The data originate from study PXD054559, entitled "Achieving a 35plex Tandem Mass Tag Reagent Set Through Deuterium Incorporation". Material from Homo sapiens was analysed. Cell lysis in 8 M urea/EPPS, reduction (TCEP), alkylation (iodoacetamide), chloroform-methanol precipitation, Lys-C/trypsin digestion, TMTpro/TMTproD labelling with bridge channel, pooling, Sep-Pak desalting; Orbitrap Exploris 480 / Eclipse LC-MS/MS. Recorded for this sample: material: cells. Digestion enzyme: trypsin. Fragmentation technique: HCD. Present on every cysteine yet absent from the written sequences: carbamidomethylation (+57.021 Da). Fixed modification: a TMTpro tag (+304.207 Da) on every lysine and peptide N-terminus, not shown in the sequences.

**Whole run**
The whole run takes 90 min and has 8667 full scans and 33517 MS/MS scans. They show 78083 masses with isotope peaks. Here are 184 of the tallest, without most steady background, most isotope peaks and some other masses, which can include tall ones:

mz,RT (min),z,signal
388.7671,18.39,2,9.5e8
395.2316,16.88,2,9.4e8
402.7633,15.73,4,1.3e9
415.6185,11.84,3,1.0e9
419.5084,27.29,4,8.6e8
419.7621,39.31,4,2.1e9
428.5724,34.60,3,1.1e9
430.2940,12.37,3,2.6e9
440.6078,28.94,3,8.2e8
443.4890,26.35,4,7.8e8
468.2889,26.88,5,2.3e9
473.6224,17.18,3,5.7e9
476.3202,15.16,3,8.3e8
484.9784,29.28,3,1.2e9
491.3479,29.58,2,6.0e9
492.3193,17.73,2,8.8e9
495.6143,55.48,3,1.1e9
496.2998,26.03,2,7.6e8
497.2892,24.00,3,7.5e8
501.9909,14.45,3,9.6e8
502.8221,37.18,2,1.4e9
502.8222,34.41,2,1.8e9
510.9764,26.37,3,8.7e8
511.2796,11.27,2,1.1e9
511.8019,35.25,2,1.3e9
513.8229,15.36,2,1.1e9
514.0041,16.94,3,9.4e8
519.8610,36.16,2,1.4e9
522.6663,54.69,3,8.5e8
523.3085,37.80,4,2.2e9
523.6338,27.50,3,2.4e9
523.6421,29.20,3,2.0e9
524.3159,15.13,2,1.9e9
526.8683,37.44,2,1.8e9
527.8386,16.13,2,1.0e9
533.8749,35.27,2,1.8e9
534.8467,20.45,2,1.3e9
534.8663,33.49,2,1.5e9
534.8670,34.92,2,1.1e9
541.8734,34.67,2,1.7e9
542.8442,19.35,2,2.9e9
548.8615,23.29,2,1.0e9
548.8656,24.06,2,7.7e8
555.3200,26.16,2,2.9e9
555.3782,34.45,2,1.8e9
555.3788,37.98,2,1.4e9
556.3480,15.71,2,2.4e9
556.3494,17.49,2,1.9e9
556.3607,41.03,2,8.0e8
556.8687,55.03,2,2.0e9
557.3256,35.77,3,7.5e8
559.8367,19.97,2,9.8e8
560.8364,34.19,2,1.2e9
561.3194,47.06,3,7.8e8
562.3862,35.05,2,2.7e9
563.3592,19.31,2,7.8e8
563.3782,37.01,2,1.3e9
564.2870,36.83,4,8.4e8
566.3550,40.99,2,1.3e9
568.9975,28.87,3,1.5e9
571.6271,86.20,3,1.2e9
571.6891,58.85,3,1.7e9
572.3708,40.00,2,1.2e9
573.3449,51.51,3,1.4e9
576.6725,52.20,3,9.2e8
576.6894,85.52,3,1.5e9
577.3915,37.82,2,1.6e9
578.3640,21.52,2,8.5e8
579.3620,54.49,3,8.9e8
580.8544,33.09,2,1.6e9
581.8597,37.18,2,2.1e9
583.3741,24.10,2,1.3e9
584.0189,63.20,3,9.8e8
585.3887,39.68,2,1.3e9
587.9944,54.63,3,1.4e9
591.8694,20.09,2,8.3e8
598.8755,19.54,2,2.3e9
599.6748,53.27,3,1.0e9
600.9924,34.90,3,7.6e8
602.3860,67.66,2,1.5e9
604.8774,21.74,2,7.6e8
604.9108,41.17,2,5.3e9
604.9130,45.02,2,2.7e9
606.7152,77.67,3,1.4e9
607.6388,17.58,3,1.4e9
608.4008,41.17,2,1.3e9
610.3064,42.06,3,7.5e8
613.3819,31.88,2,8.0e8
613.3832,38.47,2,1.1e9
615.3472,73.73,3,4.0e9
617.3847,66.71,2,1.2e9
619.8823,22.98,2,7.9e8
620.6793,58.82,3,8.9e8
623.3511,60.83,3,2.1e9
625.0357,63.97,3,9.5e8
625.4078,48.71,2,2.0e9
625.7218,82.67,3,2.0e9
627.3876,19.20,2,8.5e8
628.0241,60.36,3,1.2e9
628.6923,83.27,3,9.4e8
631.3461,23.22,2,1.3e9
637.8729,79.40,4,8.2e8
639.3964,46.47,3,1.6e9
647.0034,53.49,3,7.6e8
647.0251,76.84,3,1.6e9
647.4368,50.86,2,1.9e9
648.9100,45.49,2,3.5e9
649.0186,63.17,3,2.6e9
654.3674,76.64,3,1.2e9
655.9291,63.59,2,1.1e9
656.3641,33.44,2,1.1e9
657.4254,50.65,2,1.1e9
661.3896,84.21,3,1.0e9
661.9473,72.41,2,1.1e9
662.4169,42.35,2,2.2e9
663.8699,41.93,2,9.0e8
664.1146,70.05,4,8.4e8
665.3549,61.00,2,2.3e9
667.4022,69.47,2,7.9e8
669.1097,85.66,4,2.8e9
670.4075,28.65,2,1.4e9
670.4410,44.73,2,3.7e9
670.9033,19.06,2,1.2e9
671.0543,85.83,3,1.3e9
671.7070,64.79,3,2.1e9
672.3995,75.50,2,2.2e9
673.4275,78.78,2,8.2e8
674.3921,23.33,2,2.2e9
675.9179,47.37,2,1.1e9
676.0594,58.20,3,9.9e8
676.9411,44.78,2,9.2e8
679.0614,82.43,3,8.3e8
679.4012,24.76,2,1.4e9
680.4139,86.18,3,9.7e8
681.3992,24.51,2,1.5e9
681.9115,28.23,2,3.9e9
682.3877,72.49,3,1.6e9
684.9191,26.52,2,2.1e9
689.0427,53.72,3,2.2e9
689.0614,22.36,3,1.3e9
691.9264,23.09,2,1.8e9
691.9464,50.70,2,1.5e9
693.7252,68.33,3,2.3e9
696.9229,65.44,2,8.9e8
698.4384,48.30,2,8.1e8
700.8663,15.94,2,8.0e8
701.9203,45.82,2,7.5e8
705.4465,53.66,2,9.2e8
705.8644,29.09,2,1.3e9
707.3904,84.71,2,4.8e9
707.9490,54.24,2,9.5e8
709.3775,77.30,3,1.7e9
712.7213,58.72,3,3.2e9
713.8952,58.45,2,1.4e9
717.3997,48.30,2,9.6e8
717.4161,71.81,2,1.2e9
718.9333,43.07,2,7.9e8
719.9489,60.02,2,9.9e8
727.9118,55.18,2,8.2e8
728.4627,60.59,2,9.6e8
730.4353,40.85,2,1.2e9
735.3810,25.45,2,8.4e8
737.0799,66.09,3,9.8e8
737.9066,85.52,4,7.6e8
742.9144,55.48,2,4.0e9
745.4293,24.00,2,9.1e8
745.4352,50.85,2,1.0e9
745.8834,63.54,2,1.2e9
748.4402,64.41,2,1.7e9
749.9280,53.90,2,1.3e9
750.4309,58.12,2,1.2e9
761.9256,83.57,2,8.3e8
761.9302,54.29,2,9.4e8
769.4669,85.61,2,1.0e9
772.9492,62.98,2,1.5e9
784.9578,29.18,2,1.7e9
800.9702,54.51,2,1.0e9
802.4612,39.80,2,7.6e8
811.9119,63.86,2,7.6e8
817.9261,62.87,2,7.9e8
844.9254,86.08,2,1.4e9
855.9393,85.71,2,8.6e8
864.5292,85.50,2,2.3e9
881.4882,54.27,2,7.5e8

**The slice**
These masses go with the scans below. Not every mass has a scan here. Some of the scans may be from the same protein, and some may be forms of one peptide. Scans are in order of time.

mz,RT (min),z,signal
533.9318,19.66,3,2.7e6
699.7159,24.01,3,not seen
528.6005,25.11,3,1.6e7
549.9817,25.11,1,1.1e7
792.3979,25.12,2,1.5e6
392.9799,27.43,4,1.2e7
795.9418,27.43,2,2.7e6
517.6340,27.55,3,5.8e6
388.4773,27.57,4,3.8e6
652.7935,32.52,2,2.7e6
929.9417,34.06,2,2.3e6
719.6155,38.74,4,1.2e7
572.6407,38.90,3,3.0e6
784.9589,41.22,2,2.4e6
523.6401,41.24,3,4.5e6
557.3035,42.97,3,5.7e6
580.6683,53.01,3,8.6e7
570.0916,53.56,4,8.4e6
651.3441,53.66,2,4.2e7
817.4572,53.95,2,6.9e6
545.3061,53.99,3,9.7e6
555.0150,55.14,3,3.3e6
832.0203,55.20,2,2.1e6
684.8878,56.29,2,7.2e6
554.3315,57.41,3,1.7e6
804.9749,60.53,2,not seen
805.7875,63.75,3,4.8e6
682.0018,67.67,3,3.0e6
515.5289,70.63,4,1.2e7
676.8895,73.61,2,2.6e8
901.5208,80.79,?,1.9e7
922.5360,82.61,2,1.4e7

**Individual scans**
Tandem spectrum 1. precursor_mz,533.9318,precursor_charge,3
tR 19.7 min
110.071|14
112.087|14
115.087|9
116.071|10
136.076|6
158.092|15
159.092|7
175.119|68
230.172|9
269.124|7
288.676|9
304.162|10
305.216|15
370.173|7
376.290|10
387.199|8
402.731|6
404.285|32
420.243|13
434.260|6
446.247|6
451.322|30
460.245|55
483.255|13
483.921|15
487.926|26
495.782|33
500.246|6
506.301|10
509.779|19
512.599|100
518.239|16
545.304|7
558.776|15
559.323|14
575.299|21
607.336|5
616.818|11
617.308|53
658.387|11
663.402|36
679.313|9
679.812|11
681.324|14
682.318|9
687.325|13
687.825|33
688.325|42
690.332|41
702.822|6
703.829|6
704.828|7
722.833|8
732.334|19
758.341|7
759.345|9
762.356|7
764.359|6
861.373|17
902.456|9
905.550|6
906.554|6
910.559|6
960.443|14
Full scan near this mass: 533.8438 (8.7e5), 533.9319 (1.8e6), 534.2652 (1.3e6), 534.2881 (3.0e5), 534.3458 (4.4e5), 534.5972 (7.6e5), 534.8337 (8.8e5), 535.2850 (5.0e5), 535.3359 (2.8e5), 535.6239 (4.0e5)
Peak assignments: 512.599 = precursor-CH4SO+++; 175.119 = y1+; 460.245 = b5++; 617.308 = y5-CH4SO+; 575.299 = b7++; 732.334 = y6-CH4SO+; 509.779 = b6++; 861.373 = y7-CH4SO+; 518.239 = y4-CH4SO+; 158.092 = y1-NH3+; 305.216 = tag ion; 960.443 = y8-CH4SO+; 112.087 = imm. R-NH3; 420.243 = b1+; 658.387 = b3-NH3+; 304.162 = y2+; 288.676 = b2++; 902.456 = b5-NH3+; 387.199 = y3-CH4SO+; 704.828 = b9-NH3++; 500.246 = internal-RVED; 402.731 = b4++
What it could be:
1) DRVEDVMM[Oxidation]ER, probability 0.85
2) DRVEDVM[Oxidation]MER, probability 0.15
The peaks do not settle the modification site.
Source protein: Laminin subunit beta-1 (LAMB1, P07942)

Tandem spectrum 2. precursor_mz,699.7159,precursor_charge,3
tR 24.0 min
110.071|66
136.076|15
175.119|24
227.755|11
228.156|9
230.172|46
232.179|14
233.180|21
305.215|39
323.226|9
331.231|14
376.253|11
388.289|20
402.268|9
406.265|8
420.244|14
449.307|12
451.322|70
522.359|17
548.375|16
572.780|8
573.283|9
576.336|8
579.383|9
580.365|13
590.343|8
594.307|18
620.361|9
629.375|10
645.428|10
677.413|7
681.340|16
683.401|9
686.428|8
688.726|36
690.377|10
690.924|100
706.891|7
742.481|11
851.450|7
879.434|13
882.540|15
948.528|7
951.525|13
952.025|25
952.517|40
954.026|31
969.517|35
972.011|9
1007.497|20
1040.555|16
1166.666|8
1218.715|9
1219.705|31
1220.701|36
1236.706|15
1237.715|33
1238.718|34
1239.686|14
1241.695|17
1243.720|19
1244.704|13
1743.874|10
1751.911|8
Peak assignments: 451.322 = y1+; 110.071 = imm. H; 305.215 = tag ion; 1007.497 = b7+; 594.307 = b3+; 681.340 = b4+; 882.540 = y5+; 879.434 = b6+; 579.383 = y2+; 573.283 = b8++ M+1; 572.780 = b8++; 851.450 = a6+
What it could be:
1) SSDSPTQHAVGFQK, probability 0.99
Source protein: VWFA and cache domain-containing protein 1 (CACHD1, Q5VU97)

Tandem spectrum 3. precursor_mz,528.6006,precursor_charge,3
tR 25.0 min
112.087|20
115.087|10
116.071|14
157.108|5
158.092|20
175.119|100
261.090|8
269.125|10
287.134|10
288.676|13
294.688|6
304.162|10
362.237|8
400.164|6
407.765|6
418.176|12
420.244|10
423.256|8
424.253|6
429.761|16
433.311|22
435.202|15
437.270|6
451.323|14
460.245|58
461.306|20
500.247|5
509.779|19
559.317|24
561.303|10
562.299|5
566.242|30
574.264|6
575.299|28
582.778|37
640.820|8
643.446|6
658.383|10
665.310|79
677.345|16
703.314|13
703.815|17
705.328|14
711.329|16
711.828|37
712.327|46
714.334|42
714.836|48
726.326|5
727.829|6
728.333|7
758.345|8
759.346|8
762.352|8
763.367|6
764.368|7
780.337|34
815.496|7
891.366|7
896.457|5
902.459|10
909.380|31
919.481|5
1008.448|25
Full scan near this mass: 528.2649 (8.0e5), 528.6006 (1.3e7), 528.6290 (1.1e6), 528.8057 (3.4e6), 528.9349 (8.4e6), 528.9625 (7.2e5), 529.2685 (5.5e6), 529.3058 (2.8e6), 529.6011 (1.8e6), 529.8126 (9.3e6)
Compared with scan 1, this peptide measures about 15.99 Da lighter. Recurring here: that scan's b1+, b2++, b5++, b6++, b7++, y1+ and y2+.
Peak assignments: 175.119 = y1+; 665.310 = y5+; 460.245 = b5++; 582.778 = y9++; 780.337 = y6+; 909.380 = y7+; 566.242 = y4+; 575.299 = b7++; 1008.448 = y8+; 559.317 = b2-NH3+; 112.087 = imm. R-NH3; 158.092 = y1-NH3+; 509.779 = b6++; 435.202 = y3+; 288.676 = b2++; 418.176 = y3-NH3+; 658.383 = b3-NH3+; 420.244 = b1+; 902.459 = b5-NH3+; 304.162 = y2+; 287.134 = y2-NH3+; 261.090 = internal-ME; 640.820 = b8++; 891.366 = y7-H2O+; 574.264 = y9-NH3++; 500.247 = internal-RVED; 919.481 = b5+; 157.108 = y1-H2O+
What it could be:
1) DRVEDVMMER, probability 0.99
Source protein: Laminin subunit beta-1 (LAMB1, P07942)

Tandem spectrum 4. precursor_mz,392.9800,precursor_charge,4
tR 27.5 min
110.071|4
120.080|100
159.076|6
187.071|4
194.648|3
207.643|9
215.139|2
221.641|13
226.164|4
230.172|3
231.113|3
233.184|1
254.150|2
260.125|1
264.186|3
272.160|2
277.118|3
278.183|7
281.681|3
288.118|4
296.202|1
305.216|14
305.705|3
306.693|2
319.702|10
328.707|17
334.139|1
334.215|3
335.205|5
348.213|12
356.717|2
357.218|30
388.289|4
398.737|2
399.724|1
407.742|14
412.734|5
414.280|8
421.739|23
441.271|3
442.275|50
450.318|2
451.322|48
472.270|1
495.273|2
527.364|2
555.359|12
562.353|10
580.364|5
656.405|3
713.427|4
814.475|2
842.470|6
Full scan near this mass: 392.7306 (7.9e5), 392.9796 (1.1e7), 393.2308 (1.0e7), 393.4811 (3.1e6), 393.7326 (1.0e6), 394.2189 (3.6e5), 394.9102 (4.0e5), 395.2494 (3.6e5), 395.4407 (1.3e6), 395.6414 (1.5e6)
Peak assignments: 120.080 = imm. F; 442.275 = b1+; 451.322 = y1+; 357.218 = b4++; 421.739 = b5++; 328.707 = b3++; 305.216 = tag ion; 221.641 = b1++; 348.213 = b4-H2O++; 555.359 = b2+; 319.702 = b3-H2O++; 562.353 = y2-H2O+; 414.280 = a1+; 278.183 = b2++; 842.470 = b5+; 159.076 = internal-TG; 412.734 = b5-H2O++; 580.364 = y2+; 288.118 = internal-TGE; 187.071 = internal-GE; 110.071 = imm. H; 226.164 = y1++; 713.427 = b4+; 281.681 = y2-H2O++; 656.405 = b3+; 277.118 = internal-EF; 527.364 = a2+; 272.160 = internal-LTG; 814.475 = a5+; 495.273 = b6++; 215.139 = internal-LT; 254.150 = internal-LTG-H2O; 334.139 = internal-GEF
What it could be:
1) HLTGEFEK, probability 0.99
Source protein: GTP-binding nuclear protein Ran (RAN, P62826)

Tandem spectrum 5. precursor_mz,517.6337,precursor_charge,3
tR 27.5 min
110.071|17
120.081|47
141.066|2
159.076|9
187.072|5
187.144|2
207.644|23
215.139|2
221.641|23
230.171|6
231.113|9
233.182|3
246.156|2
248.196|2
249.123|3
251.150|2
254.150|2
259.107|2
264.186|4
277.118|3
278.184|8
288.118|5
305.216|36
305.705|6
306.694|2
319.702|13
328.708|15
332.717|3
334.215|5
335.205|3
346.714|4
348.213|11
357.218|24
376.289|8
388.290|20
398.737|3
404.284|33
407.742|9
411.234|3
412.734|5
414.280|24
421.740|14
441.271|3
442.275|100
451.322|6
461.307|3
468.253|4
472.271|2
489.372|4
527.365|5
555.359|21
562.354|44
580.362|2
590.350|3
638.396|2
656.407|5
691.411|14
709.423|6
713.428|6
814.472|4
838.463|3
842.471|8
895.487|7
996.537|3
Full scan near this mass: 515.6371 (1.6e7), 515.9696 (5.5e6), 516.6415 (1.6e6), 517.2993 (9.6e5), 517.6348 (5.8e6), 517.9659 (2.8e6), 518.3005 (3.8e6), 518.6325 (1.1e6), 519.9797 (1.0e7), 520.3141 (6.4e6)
Compared with scan 4, the neutral mass is about 18.01 Da lighter. Shared peaks include that scan's b2++, b3+, b3++, b4+, b4++, b5+, b5++ and y1+. Moved by the same mass: that scan's y2+ to 562.354.
Peak assignments: 442.275 = b1+; 120.081 = imm. F; 562.354 = y2+; 305.216 = tag ion; 357.218 = b4++; 414.280 = a1+; 221.641 = b1++; 555.359 = b2+; 110.071 = imm. H; 328.708 = b3++; 691.411 = y3-H2O+; 421.740 = b5++; 319.702 = b3-H2O++; 348.213 = b4-H2O++; 159.076 = internal-TG; 231.113 = internal-FE[Dehydrated]-CO; 842.471 = b5+; 278.184 = b2++; 895.487 = y5+; 709.423 = y3+; 713.428 = b4+; 451.322 = y1+; 412.734 = b5-H2O++; 288.118 = internal-TGE; 187.072 = internal-GE; 656.407 = b3+; 527.365 = a2+; 814.472 = a5+; 277.118 = internal-EF; 249.123 = internal-EF-CO; 996.537 = y6+; 838.463 = y4+; 638.396 = b3-H2O+; 215.139 = internal-LT; 259.107 = internal-FE[Dehydrated]; 141.066 = internal-TG-H2O; 187.144 = internal-LT-CO
What it could be:
1) HLTGEFE[Dehydrated]K, probability 0.90
Source protein: GTP-binding nuclear protein Ran (RAN, P62826)

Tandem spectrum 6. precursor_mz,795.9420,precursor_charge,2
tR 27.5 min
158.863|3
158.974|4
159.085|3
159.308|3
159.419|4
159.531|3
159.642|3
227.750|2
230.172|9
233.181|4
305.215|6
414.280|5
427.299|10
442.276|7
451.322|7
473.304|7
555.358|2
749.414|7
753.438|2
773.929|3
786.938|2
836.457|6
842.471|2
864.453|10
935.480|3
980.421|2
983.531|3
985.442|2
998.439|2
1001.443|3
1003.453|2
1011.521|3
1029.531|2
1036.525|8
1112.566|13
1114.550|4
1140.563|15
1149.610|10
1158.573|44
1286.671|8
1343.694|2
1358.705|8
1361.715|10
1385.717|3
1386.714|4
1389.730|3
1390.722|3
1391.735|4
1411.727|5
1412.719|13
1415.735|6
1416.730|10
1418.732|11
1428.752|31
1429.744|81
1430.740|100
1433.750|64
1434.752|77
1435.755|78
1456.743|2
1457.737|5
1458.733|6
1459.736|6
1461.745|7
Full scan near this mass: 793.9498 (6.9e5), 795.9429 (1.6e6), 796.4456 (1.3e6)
Peak assignments: 1140.563 = b7+; 1112.566 = a7+; 864.453 = b5+; 1149.610 = y7+; 1036.525 = y6+; 442.276 = b1+; 451.322 = y1+; 305.215 = tag ion; 836.457 = a5+; 414.280 = a1+; 935.480 = y5+; 983.531 = a6+; 1011.521 = b6+; 786.938 = precursor-H2O++; 555.358 = b2+
What it could be:
1) HLTGEFEK with a sodium ion in place of a proton (+21.982 Da) (unlocalised), probability 0.40
Source protein: GTP-binding nuclear protein Ran (RAN, P62826), if the peptide is right

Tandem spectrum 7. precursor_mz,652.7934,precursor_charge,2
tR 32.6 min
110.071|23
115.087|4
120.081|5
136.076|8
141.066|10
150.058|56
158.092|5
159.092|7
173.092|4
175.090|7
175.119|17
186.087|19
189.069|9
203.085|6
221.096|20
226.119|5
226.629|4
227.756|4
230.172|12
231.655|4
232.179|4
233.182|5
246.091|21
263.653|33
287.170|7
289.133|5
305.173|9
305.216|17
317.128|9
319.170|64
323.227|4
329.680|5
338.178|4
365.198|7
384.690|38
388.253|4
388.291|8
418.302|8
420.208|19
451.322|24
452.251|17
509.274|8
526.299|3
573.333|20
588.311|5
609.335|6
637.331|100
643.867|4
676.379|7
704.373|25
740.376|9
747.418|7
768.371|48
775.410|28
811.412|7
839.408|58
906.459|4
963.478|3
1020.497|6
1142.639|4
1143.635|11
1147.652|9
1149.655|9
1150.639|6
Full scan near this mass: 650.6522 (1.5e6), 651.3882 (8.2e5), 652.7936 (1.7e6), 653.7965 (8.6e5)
Peak assignments: 637.331 = b3+; 839.408 = b5+; 150.058 = y1+; 768.371 = b4+; 775.410 = b5-CH4SO+; 704.373 = b4-CH4SO+; 246.091 = internal-MGG; 573.333 = b3-CH4SO+; 221.096 = y2+; 186.087 = internal-GGA; 452.251 = b1+; 305.216 = tag ion; 740.376 = a4+; 317.128 = y4-H2O+; 509.274 = b2+; 811.412 = a5+; 609.335 = a3+; 203.085 = y2-H2O+; 1020.497 = b8-CH4SO+; 963.478 = b7-CH4SO+
What it could be:
1) M[Oxidation]GQMAMGGAM, probability 0.99
Source protein: Non-POU domain-containing octamer-binding protein (NONO, Q15233)

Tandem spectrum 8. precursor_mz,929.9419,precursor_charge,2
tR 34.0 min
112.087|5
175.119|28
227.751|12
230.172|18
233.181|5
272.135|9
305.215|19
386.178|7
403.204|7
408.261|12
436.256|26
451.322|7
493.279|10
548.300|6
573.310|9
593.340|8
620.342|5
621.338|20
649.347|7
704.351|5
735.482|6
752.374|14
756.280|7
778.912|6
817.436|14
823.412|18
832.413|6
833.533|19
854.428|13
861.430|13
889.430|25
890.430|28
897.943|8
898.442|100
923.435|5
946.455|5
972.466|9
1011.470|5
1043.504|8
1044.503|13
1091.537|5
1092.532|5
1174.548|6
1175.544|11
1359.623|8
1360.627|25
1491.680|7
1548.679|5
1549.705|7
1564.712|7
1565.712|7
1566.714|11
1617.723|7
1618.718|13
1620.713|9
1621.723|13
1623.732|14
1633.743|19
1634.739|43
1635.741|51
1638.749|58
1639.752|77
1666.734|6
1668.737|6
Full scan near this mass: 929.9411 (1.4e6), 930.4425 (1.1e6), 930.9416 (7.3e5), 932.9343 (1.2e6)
Peak assignments: 175.119 = y1+; 890.430 = y9+ M+1; 436.256 = b1+; 889.430 = y9+; 621.338 = b3+; 305.215 = tag ion; 823.412 = b5+; 752.374 = b4+; 408.261 = a1+; 493.279 = b2+; 972.466 = y10-CH4SO+; 272.135 = y2-NH3+; 573.310 = y5+; 897.943 = precursor-CH4SO++; 1043.504 = y11-CH4SO+; 1359.623 = y14-CH4SO+; 593.340 = a3+; 386.178 = y3-NH3+; 403.204 = y3+; 1174.548 = y12-CH4SO+; 832.413 = y8+; 1092.532 = b9-CH4SO+ M+1; 1091.537 = b9-CH4SO+; 112.087 = imm. R-NH3; 704.351 = y6+
What it could be:
1) MGQMAM[Oxidation]GGAMGINNR, probability 0.99
Source protein: Non-POU domain-containing octamer-binding protein (NONO, Q15233)

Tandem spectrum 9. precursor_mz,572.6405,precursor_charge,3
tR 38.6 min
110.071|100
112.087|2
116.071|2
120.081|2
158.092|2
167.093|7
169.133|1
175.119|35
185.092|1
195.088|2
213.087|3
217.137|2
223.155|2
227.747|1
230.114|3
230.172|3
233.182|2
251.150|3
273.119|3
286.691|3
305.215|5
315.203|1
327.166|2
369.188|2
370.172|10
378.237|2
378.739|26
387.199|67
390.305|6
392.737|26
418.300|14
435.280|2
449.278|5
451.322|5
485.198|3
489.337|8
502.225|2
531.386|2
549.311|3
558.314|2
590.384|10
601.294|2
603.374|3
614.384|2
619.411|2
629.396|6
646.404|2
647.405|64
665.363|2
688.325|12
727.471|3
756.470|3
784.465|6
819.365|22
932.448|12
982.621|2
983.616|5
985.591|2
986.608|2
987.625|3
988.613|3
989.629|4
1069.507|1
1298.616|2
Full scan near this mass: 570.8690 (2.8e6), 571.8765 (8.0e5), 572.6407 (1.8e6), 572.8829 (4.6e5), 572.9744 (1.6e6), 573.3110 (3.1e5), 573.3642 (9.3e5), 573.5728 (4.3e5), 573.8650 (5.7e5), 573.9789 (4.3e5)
Peak assignments: 110.071 = imm. H; 387.199 = y3+; 647.405 = b4+; 175.119 = y1+; 392.737 = b5++; 819.365 = y7+; 418.300 = b1+; 932.448 = y8+; 688.325 = y6+; 370.172 = y3-NH3+; 590.384 = b3+; 489.337 = b2+; 167.093 = internal-GH-CO; 629.396 = b4-H2O+; 390.305 = a1+; 784.465 = b5+; 449.278 = b6++; 305.215 = tag ion; 213.087 = internal-DP; 549.311 = b8-H2O++; 756.470 = a5+; 485.198 = y4-NH3+; 273.119 = y2-NH3+; 251.150 = internal-HL; 230.114 = internal-ATG; 1298.616 = y12+; 158.092 = y1-NH3+; 502.225 = y4+; 223.155 = internal-HL-CO; 601.294 = y5+; 369.188 = y3-H2O+; 619.411 = a4+; 665.363 = b10++; 195.088 = internal-GH; 112.087 = imm. R-NH3; 558.314 = b8++; 1069.507 = y9+; 185.092 = internal-DP-CO
What it could be:
1) IATGHLMSVDPDR, probability 0.99
Source protein: Pre-rRNA-processing protein TSR1 homolog (TSR1, Q2NL82)

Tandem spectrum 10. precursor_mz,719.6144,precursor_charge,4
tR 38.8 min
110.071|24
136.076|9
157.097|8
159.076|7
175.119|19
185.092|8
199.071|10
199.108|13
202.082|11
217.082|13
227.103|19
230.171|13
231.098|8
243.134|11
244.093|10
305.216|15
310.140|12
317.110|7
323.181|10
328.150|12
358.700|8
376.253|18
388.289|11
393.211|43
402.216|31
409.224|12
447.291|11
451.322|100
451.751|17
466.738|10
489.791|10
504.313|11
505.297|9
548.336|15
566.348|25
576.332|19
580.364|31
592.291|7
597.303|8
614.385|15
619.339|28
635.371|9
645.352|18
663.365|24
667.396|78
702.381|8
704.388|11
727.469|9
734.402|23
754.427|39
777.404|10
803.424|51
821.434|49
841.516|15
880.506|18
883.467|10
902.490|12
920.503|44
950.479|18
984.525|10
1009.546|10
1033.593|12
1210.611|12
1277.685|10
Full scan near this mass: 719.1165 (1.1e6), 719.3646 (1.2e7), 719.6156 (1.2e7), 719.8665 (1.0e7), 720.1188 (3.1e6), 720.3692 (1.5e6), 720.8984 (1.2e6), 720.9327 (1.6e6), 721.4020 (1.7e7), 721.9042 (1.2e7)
Peak assignments: 451.322 = y1+; 667.396 = y3+; 803.424 = b6-H2O+; 821.434 = b6+; 920.503 = b7+; 754.427 = y4+; 580.364 = y2+; 619.339 = b4+; 227.103 = internal-PE; 376.253 = b1+; 305.216 = tag ion; 199.108 = internal-PE-CO; 217.082 = internal-DT; 1210.611 = y8+; 902.490 = b7-H2O+; 310.140 = internal-PET-H2O; 328.150 = internal-PET; 1033.593 = b8+; 447.291 = b2+; 504.313 = b3+; 202.082 = internal-NS; 243.134 = internal-IE; 883.467 = y5+; 199.071 = internal-DT-H2O; 984.525 = y6+; 244.093 = internal-EN; 185.092 = internal-SP; 231.098 = internal-ET; 157.097 = internal-SP-CO; 597.303 = y8-NH3++; 702.381 = b5-H2O+; 317.110 = internal-NSD
What it could be:
1) AAGDTTVIENSDVSPETESSEK at M+1, probability 0.90
2) AAGDTTVIEN[Deamidated]SDVSPETESSEK, probability 0.10
A deamidated peptide is hard to tell from a heavier isotope of the unmodified one.
Source protein: Kinectin (KTN1, Q86UP2)

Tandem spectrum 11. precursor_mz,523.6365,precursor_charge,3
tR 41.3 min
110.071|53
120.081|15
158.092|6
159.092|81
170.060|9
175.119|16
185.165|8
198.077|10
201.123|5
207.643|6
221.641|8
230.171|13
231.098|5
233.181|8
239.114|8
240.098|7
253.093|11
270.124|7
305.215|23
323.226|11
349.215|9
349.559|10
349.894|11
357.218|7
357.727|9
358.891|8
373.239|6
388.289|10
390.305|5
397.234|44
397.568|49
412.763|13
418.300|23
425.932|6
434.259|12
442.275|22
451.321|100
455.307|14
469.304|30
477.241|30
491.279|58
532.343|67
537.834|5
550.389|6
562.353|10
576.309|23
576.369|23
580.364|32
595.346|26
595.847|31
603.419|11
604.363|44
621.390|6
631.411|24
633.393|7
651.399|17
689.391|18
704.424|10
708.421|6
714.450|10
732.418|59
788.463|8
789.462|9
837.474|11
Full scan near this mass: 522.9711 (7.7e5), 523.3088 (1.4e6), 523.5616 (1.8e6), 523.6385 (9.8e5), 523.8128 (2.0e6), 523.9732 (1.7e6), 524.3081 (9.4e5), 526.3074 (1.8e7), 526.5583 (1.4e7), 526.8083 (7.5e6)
Peak assignments: 451.321 = y1+; 159.092 = imm. W; 732.418 = b4+; 491.279 = b2+; 604.363 = b3+; 305.215 = tag ion; 576.369 = a3+; 651.399 = y3+; 434.259 = b1+; 837.474 = y4+; 704.424 = a4+; 633.393 = y3-H2O+
What it could be:
1) EGIQWEAK, probability 0.85
2) HLTGEFEK, probability 0.10
More than one peptide fits the precursor and some of the fragments.

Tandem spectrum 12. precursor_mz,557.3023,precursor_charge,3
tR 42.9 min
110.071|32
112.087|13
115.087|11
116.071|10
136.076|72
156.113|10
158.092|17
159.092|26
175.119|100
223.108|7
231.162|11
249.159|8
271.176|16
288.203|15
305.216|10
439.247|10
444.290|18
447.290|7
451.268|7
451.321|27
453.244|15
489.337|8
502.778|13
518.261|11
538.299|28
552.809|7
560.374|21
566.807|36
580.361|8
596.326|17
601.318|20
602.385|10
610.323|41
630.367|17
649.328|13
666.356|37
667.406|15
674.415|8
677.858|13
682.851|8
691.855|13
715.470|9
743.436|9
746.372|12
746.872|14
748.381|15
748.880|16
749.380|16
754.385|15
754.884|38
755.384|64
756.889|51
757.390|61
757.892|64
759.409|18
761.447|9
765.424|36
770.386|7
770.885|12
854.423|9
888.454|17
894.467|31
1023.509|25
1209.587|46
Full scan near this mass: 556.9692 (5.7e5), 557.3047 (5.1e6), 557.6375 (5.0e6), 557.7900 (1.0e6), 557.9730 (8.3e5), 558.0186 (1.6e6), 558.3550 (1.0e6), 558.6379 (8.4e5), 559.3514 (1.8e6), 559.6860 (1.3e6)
Peak assignments: 175.119 = y1+; 136.076 = imm. Y; 1209.587 = y9+; 610.323 = b7++; 666.356 = y5+; 566.807 = b6++; 765.424 = y6+; 894.467 = y7+; 538.299 = y4+; 159.092 = imm. W; 1023.509 = y8+; 601.318 = b7-H2O++; 759.409 = b3-NH3+; 888.454 = b4-NH3+; 158.092 = y1-NH3+; 630.367 = b2-NH3+; 271.176 = y2-NH3+; 288.203 = y2+; 453.244 = b4++; 691.855 = b8++; 112.087 = imm. R-NH3; 649.328 = y5-NH3+; 502.778 = b5++; 231.162 = b1++; 305.216 = tag ion; 682.851 = b8-H2O++; 451.268 = y3+
What it could be:
1) RWEEVQSYIR, probability 0.99
Source protein: Kinectin (KTN1, Q86UP2)

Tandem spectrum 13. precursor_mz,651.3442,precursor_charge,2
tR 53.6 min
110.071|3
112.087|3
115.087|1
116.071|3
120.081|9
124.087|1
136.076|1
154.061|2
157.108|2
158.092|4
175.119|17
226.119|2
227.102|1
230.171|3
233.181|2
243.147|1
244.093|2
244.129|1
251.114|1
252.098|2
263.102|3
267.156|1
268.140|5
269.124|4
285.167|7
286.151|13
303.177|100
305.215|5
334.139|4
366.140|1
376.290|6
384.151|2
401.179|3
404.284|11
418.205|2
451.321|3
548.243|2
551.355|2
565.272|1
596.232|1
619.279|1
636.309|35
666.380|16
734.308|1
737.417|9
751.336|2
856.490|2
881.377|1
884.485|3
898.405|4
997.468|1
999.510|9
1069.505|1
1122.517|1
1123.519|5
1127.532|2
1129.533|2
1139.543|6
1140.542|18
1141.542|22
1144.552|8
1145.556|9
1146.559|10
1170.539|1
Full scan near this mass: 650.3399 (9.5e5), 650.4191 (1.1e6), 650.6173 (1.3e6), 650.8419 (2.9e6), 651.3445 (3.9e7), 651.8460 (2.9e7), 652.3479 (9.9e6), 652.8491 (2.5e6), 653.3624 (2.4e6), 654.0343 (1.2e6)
Peak assignments: 303.177 = y2+; 636.309 = y5+; 175.119 = y1+; 666.380 = b3+; 286.151 = y2-NH3+; 404.284 = b1+; 120.081 = imm. F; 737.417 = b4+; 999.510 = b6+; 285.167 = y2-H2O+; 376.290 = a1+; 305.215 = tag ion; 898.405 = y7+; 158.092 = y1-NH3+; 334.139 = internal-FDA; 884.485 = b5+; 112.087 = imm. R-NH3; 263.102 = internal-FD; 401.179 = y3-NH3+; 551.355 = b2+; 244.093 = internal-DQ; 418.205 = y3+; 751.336 = y6+; 157.108 = y1-H2O+; 548.243 = y4-NH3+; 856.490 = a5+; 619.279 = y5-NH3+; 565.272 = y4+; 734.308 = y6-NH3+; 881.377 = y7-NH3+
What it could be:
1) VFDAFDQR, probability 0.99
Source protein: Intracellular hyaluronan-binding protein 4 (HABP4, Q5JVS0)

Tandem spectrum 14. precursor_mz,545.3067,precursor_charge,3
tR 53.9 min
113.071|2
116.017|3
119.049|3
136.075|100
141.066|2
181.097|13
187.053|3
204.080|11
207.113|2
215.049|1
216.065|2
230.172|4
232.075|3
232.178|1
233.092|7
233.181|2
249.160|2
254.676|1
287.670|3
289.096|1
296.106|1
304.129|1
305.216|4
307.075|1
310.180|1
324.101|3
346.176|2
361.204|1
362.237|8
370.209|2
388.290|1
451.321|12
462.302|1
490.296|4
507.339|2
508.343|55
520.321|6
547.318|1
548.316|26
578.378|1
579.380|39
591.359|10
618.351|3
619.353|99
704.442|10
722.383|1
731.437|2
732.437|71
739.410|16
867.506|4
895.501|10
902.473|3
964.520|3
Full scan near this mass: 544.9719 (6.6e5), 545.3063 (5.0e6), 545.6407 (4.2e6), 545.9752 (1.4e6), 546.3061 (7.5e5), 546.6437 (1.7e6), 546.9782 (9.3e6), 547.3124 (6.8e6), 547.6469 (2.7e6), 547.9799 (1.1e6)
Peak assignments: 136.075 = imm. Y; 619.353 = b3+; 732.437 = b4+; 508.343 = y2+; 579.380 = y3+; 548.316 = b2+; 739.410 = y4+; 451.321 = y1+; 204.080 = internal-CA-CO; 591.359 = a3+; 895.501 = b5+; 704.442 = a4+; 362.237 = b1+; 520.321 = a2+; 305.216 = tag ion; 867.506 = a5+; 324.101 = internal-YC; 232.075 = internal-CA; 902.473 = y5+; 370.209 = y4++; 722.383 = y4-NH3+; 296.106 = internal-YC-CO; 254.676 = y2++; 289.096 = internal-CAG
What it could be:
1) GWALYCAGK, probability 0.99
Source protein: Sepiapterin reductase (SPR, P35270)

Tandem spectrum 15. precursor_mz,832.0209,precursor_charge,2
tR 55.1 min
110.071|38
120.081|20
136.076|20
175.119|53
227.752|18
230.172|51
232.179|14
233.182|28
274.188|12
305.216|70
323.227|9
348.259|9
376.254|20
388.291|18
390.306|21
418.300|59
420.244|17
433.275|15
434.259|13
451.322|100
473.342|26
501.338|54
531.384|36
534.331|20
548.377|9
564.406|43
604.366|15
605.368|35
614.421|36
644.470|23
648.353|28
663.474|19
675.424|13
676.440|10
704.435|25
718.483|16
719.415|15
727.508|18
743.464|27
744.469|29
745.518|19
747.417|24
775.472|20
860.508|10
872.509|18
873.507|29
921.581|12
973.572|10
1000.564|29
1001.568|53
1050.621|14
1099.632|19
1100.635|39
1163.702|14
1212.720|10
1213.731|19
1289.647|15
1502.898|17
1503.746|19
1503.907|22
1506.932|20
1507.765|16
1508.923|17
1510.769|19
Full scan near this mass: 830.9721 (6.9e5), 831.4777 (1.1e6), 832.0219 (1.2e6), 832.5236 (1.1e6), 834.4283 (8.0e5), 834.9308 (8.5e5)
Peak assignments: 451.322 = y1+; 305.216 = tag ion; 501.338 = b2+; 564.406 = y2+; 614.421 = b3+; 1000.564 = b6+; 743.464 = b4+; 473.342 = a2+; 663.474 = y3+; 1099.632 = b7+; 872.509 = b5+; 1212.720 = b8+
What it could be:
1) PVLEEQVIK, probability 0.99
Source protein: Kinectin (KTN1, Q86UP2)

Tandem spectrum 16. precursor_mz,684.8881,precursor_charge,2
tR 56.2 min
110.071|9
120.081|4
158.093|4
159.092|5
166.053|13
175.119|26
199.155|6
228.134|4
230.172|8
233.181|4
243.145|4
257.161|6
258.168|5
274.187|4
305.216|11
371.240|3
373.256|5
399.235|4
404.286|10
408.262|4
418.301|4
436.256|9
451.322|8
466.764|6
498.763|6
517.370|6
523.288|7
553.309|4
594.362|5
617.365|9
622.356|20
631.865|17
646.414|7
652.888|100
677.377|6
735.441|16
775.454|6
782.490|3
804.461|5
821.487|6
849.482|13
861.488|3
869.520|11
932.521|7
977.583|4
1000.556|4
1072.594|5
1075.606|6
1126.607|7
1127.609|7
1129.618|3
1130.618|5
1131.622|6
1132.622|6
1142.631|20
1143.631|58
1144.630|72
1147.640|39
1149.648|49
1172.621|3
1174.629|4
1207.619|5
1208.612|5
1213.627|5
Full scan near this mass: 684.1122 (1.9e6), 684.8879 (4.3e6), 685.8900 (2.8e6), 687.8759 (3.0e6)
Peak assignments: 652.888 = precursor-CH4SO++; 175.119 = y1+; 622.356 = b3+; 735.441 = b4+; 849.482 = b5+; 305.216 = tag ion; 869.520 = y8-CH4SO+; 436.256 = b1+; 523.288 = b2+; 932.521 = b6-CH4SO+; 257.161 = y2-NH3+; 821.487 = a5+; 373.256 = y3+; 594.362 = a3+; 408.262 = a1+; 274.187 = y2+; 158.093 = y1-NH3+; 782.490 = y7-CH4SO+
What it could be:
1) MSVLNM[Oxidation]VVR, probability 0.99
Source protein: Pre-rRNA-processing protein TSR1 homolog (TSR1, Q2NL82)

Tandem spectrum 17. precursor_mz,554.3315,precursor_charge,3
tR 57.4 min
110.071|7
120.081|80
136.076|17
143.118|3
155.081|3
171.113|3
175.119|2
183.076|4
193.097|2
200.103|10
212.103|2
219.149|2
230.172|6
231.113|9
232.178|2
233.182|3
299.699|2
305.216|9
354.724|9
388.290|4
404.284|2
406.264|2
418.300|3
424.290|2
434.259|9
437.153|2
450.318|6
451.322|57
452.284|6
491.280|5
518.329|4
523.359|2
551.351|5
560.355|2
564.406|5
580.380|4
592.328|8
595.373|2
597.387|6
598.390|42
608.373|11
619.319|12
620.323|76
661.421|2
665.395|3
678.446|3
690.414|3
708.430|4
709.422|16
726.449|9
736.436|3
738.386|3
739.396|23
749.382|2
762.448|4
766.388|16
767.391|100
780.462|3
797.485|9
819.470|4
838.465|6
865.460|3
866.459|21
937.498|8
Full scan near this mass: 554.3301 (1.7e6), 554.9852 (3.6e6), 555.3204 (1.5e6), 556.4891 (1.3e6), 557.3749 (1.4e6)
Peak assignments: no ion series assigned
What it could be: unidentified
Part of the spectrum fits: EGEFVAQFK (3+, m/z 554.98): 451.322 = y1+; 491.280 = b2+; 598.390 = y2+; 620.323 = b3+; 726.449 = y3+; 767.391 = b4+; 797.485 = y4+; 866.459 = b5+; 937.498 = b6+

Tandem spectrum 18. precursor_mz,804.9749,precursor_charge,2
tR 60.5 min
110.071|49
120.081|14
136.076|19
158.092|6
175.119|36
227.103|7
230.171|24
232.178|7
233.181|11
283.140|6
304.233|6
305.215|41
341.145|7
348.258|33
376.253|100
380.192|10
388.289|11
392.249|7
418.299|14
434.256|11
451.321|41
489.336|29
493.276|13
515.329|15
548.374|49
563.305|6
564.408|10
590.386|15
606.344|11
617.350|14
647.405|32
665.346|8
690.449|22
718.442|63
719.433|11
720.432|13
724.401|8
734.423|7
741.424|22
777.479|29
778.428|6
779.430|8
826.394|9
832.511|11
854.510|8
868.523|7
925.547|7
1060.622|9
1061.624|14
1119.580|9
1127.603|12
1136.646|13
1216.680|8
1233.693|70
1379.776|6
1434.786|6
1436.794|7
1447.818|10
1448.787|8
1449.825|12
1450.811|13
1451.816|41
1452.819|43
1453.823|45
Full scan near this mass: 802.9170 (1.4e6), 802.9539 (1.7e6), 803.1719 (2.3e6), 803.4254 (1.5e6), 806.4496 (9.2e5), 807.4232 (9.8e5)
Peak assignments: 376.253 = b1+; 1233.693 = y11+; 305.215 = tag ion; 175.119 = y1+; 348.258 = a1+; 741.424 = y6+; 515.329 = y4+; 617.350 = y11++; 1136.646 = y10+; 493.276 = internal-PPNAL; 380.192 = internal-PPNA; 724.401 = y6-NH3+; 854.510 = y7+; 868.523 = b6+; 341.145 = internal-PEN; 925.547 = y8+; 158.092 = y1-NH3+; 283.140 = internal-PNA
What it could be:
1) APPNALPENLLR, probability 0.99
Source protein: Histone-lysine N-methyltransferase MECOM (MECOM, Q03112)

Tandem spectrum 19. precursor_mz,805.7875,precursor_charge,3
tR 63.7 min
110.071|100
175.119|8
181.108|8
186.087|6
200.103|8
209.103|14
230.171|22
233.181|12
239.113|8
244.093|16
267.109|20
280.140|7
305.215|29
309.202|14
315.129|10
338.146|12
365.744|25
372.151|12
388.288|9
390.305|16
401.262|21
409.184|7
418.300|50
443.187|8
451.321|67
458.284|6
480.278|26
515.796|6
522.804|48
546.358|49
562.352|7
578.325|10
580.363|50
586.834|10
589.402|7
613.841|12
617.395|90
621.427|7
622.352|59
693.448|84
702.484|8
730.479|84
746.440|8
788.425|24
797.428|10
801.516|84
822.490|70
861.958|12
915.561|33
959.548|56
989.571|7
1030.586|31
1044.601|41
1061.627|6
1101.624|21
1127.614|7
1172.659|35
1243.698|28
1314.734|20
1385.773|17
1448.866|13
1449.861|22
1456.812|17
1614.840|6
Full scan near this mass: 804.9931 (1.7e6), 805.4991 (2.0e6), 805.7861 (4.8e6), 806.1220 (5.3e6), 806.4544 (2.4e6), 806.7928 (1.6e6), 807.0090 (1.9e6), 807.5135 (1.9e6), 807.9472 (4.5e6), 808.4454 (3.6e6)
Peak assignments: 110.071 = imm. H; 617.395 = b3+; 801.516 = b5+; 730.479 = b4+; 693.448 = y3+; 822.490 = y4+; 451.321 = y1+; 622.352 = y9++; 959.548 = y5+; 418.300 = b1+; 580.363 = y2+; 546.358 = b2+; 1044.601 = b7+; 1172.659 = b8+; 915.561 = b6+; 1030.586 = y6+; 305.215 = tag ion; 1243.698 = b9+; 480.278 = y5++; 788.425 = b13-H2O++; 1101.624 = y7+; 267.109 = internal-HE; 1314.734 = b10+; 1385.773 = b11+; 1456.812 = b12+; 390.305 = a1+; 244.093 = internal-NE; 209.103 = internal-AH; 861.958 = b14++; 338.146 = internal-AHE; 372.151 = internal-NEQ; 613.841 = y9-NH3++; 586.834 = y8++; 315.129 = internal-ANE; 578.325 = y8-NH3++; 702.484 = a4+; 239.113 = internal-HE-CO; 443.187 = internal-ANEQ; 181.108 = internal-AH-CO; 200.103 = internal-QA; 409.184 = internal-AAHE; 589.402 = a3+; 562.352 = y2-H2O+; 280.140 = internal-AAH; 515.796 = y6++; 1614.840 = y12+; 186.087 = internal-AN
What it could be:
1) LQALANEQAAAAHELEK, probability 0.99
Source protein: Kinectin (KTN1, Q86UP2)

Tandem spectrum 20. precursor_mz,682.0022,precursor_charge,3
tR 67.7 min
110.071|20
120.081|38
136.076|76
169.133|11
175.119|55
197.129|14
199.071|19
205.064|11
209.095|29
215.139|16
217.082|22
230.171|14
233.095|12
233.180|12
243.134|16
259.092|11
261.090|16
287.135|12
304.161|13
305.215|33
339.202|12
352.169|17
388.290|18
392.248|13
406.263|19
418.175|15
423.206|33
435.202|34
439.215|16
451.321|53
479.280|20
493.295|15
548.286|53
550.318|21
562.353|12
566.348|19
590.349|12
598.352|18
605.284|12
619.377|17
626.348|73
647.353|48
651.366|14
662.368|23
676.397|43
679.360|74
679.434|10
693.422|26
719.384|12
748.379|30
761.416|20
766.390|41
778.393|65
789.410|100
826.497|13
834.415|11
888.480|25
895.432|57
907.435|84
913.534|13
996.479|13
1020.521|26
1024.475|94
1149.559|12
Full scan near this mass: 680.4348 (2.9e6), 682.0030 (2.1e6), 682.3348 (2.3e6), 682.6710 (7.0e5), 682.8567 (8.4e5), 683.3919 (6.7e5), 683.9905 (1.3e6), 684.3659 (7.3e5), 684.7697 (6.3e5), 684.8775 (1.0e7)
Peak assignments: 1024.475 = b7+; 907.435 = y7+; 679.360 = b4+; 778.393 = y6+; 895.432 = b6+; 175.119 = y1+; 548.286 = y4+; 647.353 = y5+; 766.390 = b5+; 435.202 = y3+; 305.215 = tag ion; 748.379 = b5-H2O+; 1020.521 = y8+; 217.082 = internal-ES; 550.318 = b3+; 199.071 = internal-ES-H2O; 406.263 = b1+; 215.139 = internal-EI-CO; 261.090 = internal-EM; 243.134 = internal-EI; 493.295 = b2+; 418.175 = y3-NH3+; 651.366 = a4+; 996.479 = a7+; 304.161 = y2+; 1149.559 = y9+; 287.135 = y2-NH3+; 233.095 = internal-EM-CO; 259.092 = internal-EE
What it could be:
1) TSGESEEIEMVIMER, probability 0.99
Source protein: Protein CLEC16A (CLEC16A, Q2KHT3)
Likely co-fragmented peptide: GLDEDETNFLDEVSR (3+, m/z 681.67): 590.349 = b3+; 605.284 = y5+; 719.384 = b4+; 834.415 = b5+

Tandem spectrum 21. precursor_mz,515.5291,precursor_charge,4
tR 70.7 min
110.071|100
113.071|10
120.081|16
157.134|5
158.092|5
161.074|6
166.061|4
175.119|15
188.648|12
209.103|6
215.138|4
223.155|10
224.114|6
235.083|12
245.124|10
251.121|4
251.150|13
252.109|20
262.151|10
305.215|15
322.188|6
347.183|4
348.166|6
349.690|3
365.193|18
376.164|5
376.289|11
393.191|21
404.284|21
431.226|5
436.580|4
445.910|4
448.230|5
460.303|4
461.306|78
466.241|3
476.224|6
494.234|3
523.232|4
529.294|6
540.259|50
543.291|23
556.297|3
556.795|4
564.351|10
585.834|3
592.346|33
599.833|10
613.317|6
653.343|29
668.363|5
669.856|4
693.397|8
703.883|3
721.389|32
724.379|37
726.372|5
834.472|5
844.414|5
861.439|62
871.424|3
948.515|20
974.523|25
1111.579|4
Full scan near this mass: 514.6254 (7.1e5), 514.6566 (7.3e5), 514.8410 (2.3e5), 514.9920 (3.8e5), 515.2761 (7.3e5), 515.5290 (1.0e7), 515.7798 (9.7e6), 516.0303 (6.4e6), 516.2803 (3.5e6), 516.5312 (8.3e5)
Peak assignments: 110.071 = imm. H; 461.306 = b2+; 861.439 = y7+; 540.259 = y4+; 724.379 = y6+; 592.346 = b3+; 721.389 = b4+; 653.343 = y5+; 974.523 = y8+; 543.291 = b7++; 404.284 = b1+; 393.191 = y3+; 948.515 = b6+; 252.109 = internal-NH; 365.193 = internal-INH; 120.081 = imm. F; 305.215 = tag ion; 175.119 = y1+; 251.150 = internal-HL; 376.289 = a1+; 599.833 = b8++; 262.151 = y2+; 223.155 = internal-HL-CO; 245.124 = y2-NH3+; 564.351 = a3+; 693.397 = a4+; 322.188 = internal-LHA; 209.103 = internal-HA; 613.317 = y10++; 224.114 = internal-NH-CO; 834.472 = b5+; 668.363 = b9++; 431.226 = y7++; 158.092 = y1-NH3+; 376.164 = y3-NH3+; 844.414 = y7-NH3+; 1111.579 = y9+; 669.856 = y11++; 556.795 = y9++ M+1; 523.232 = y4-NH3+; 445.910 = b9+++; 703.883 = b10++; 494.234 = internal-EINH; 556.297 = y9++
What it could be:
1) VGMEINHLHALFMSR, probability 0.99
Source protein: SEC23-interacting protein (SEC23IP, Q9Y6Y8)

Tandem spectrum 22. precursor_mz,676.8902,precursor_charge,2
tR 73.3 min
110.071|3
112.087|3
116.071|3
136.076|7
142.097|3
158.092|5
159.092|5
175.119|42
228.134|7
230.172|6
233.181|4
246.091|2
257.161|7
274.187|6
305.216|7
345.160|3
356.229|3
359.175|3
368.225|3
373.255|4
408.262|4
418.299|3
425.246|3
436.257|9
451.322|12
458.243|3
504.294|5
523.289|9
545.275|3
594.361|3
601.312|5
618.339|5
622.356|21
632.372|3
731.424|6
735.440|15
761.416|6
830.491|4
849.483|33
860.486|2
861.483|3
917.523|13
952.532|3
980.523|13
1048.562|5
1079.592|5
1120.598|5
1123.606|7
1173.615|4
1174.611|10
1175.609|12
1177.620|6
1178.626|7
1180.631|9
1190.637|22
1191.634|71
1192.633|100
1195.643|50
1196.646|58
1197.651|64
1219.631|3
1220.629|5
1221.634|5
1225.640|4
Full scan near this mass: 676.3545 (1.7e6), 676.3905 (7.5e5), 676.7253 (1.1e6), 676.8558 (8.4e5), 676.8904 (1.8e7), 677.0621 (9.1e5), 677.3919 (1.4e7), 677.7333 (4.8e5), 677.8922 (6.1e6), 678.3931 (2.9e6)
Relative to scan 16, this peptide measures about 16.00 Da lighter. Shared peaks include that scan's b1+, b2+, b3+, b4+, b5+, y1+, y2+ and y3+.
Peak assignments: 175.119 = y1+; 849.483 = b5+; 622.356 = b3+; 735.440 = b4+; 917.523 = y8+; 980.523 = b6+; 523.289 = b2+; 436.257 = b1+; 257.161 = y2-NH3+; 305.216 = tag ion; 731.424 = y6+; 274.187 = y2+; 158.092 = y1-NH3+; 504.294 = y4+; 618.339 = y5+; 1079.592 = b7+; 601.312 = y5-NH3+; 408.262 = a1+; 373.255 = y3+; 830.491 = y7+; 359.175 = internal-LNM; 345.160 = internal-NMV; 458.243 = internal-VLNM; 952.532 = a6+; 594.361 = a3+; 356.229 = y3-NH3+; 112.087 = imm. R-NH3
What it could be:
1) MSVLNMVVR, probability 0.99
Source protein: Pre-rRNA-processing protein TSR1 homolog (TSR1, Q2NL82)

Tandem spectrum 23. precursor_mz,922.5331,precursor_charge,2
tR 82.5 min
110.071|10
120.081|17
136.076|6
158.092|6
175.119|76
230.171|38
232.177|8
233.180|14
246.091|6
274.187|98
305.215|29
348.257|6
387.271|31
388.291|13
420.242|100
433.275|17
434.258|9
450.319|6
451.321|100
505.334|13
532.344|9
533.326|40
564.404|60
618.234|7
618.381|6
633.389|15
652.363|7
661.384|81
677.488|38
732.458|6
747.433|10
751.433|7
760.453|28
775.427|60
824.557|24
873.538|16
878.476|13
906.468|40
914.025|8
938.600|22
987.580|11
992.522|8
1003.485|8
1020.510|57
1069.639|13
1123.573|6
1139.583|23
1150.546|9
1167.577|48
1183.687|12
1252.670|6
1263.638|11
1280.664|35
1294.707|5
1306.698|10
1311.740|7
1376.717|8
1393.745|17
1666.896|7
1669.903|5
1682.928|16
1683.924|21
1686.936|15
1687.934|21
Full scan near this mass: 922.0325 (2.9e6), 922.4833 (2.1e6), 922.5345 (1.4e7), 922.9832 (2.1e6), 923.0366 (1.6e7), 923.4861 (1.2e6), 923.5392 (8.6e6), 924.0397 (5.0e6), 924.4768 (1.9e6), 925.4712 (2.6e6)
Peak assignments: 420.242 = b1+; 451.321 = y1+; 661.384 = b3+; 564.404 = y2+; 775.427 = b4+; 1020.510 = b6+; 1167.577 = b7+; 906.468 = b5+; 533.326 = b2+; 677.488 = y3+; 1280.664 = b8+; 305.215 = tag ion; 824.557 = y4+; 1139.583 = a7+; 938.600 = y5+; 120.081 = imm. F; 1393.745 = b9+; 633.389 = a3+; 1069.639 = y6+; 505.334 = a2+; 878.476 = a5+; 1183.687 = y7+; 1263.638 = b8-NH3+; 747.433 = a4+; 1150.546 = b7-NH3+; 914.025 = precursor-NH3++; 1376.717 = b9-NH3+; 992.522 = a6+; 1003.485 = b6-NH3+; 1311.740 = y8+; 1252.670 = a8+; 246.091 = internal-NM; 1294.707 = y8-NH3+
What it could be:
1) DIQNMNFLLK, probability 0.99
Source protein: Kinectin (KTN1, Q86UP2)

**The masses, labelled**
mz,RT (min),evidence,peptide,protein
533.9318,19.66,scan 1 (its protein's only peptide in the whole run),DRVEDVMM[Oxidation]ER (site uncertain),LAMB1 (rests on one peptide)
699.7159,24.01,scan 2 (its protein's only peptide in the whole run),SSDSPTQHAVGFQK,CACHD1 (rests on one peptide)
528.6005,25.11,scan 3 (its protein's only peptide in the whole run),DRVEDVMMER,LAMB1 (rests on one peptide)
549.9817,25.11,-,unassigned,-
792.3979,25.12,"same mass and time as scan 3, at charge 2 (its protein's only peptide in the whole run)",DRVEDVMMER,LAMB1 (rests on one peptide)
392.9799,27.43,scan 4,HLTGEFEK,RAN
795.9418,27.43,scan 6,HLTGEFEK with a sodium ion in place of a proton (+21.982 Da) (unlocalised) (only a guess),"RAN, if the peptide is right"
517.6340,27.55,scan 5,HLTGEFE[Dehydrated]K,RAN
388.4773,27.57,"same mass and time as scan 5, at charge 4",HLTGEFE[Dehydrated]K,RAN
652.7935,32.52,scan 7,M[Oxidation]GQMAMGGAM,NONO
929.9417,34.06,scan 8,MGQMAM[Oxidation]GGAMGINNR,NONO
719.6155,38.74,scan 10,AAGDTTVIENSDVSPETESSEK at M+1,KTN1
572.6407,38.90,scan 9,IATGHLMSVDPDR,TSR1
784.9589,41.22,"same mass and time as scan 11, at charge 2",EGIQWEAK,-
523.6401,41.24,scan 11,EGIQWEAK,-
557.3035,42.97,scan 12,RWEEVQSYIR,KTN1
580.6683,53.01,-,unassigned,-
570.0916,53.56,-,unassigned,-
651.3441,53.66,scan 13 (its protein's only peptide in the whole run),VFDAFDQR,HABP4 (rests on one peptide)
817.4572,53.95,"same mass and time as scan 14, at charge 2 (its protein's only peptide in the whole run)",GWALYCAGK,SPR (rests on one peptide)
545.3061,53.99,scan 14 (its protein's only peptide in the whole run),GWALYCAGK,SPR (rests on one peptide)
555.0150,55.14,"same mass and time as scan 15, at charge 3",PVLEEQVIK,KTN1
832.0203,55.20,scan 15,PVLEEQVIK,KTN1
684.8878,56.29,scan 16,MSVLNM[Oxidation]VVR,TSR1
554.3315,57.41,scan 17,unassigned,-
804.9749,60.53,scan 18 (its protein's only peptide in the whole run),APPNALPENLLR,MECOM (rests on one peptide)
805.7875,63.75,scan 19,LQALANEQAAAAHELEK,KTN1
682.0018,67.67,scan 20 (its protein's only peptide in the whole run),TSGESEEIEMVIMER,CLEC16A (rests on one peptide)
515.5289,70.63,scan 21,VGMEINHLHALFMSR,SEC23IP
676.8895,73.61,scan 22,MSVLNMVVR,TSR1
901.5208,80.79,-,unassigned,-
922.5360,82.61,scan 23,DIQNMNFLLK,KTN1

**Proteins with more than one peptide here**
- Scans 7 and 8: 2 peptides of Non-POU domain-containing octamer-binding protein (NONO, Q15233). These scans cover residues 384-398 of its 471 residues.
- Scans 9, 16 and 22: 2 peptides of Pre-rRNA-processing protein TSR1 homolog (TSR1, Q2NL82). These scans cover residues 591-599 and 679-691 of its 804 residues.
- Scans 10, 12, 15, 19 and 23: 5 peptides of Kinectin (KTN1, Q86UP2). These scans cover residues 123-131, 496-505, 639-648, 654-670 and 1300-1321 of its 1357 residues.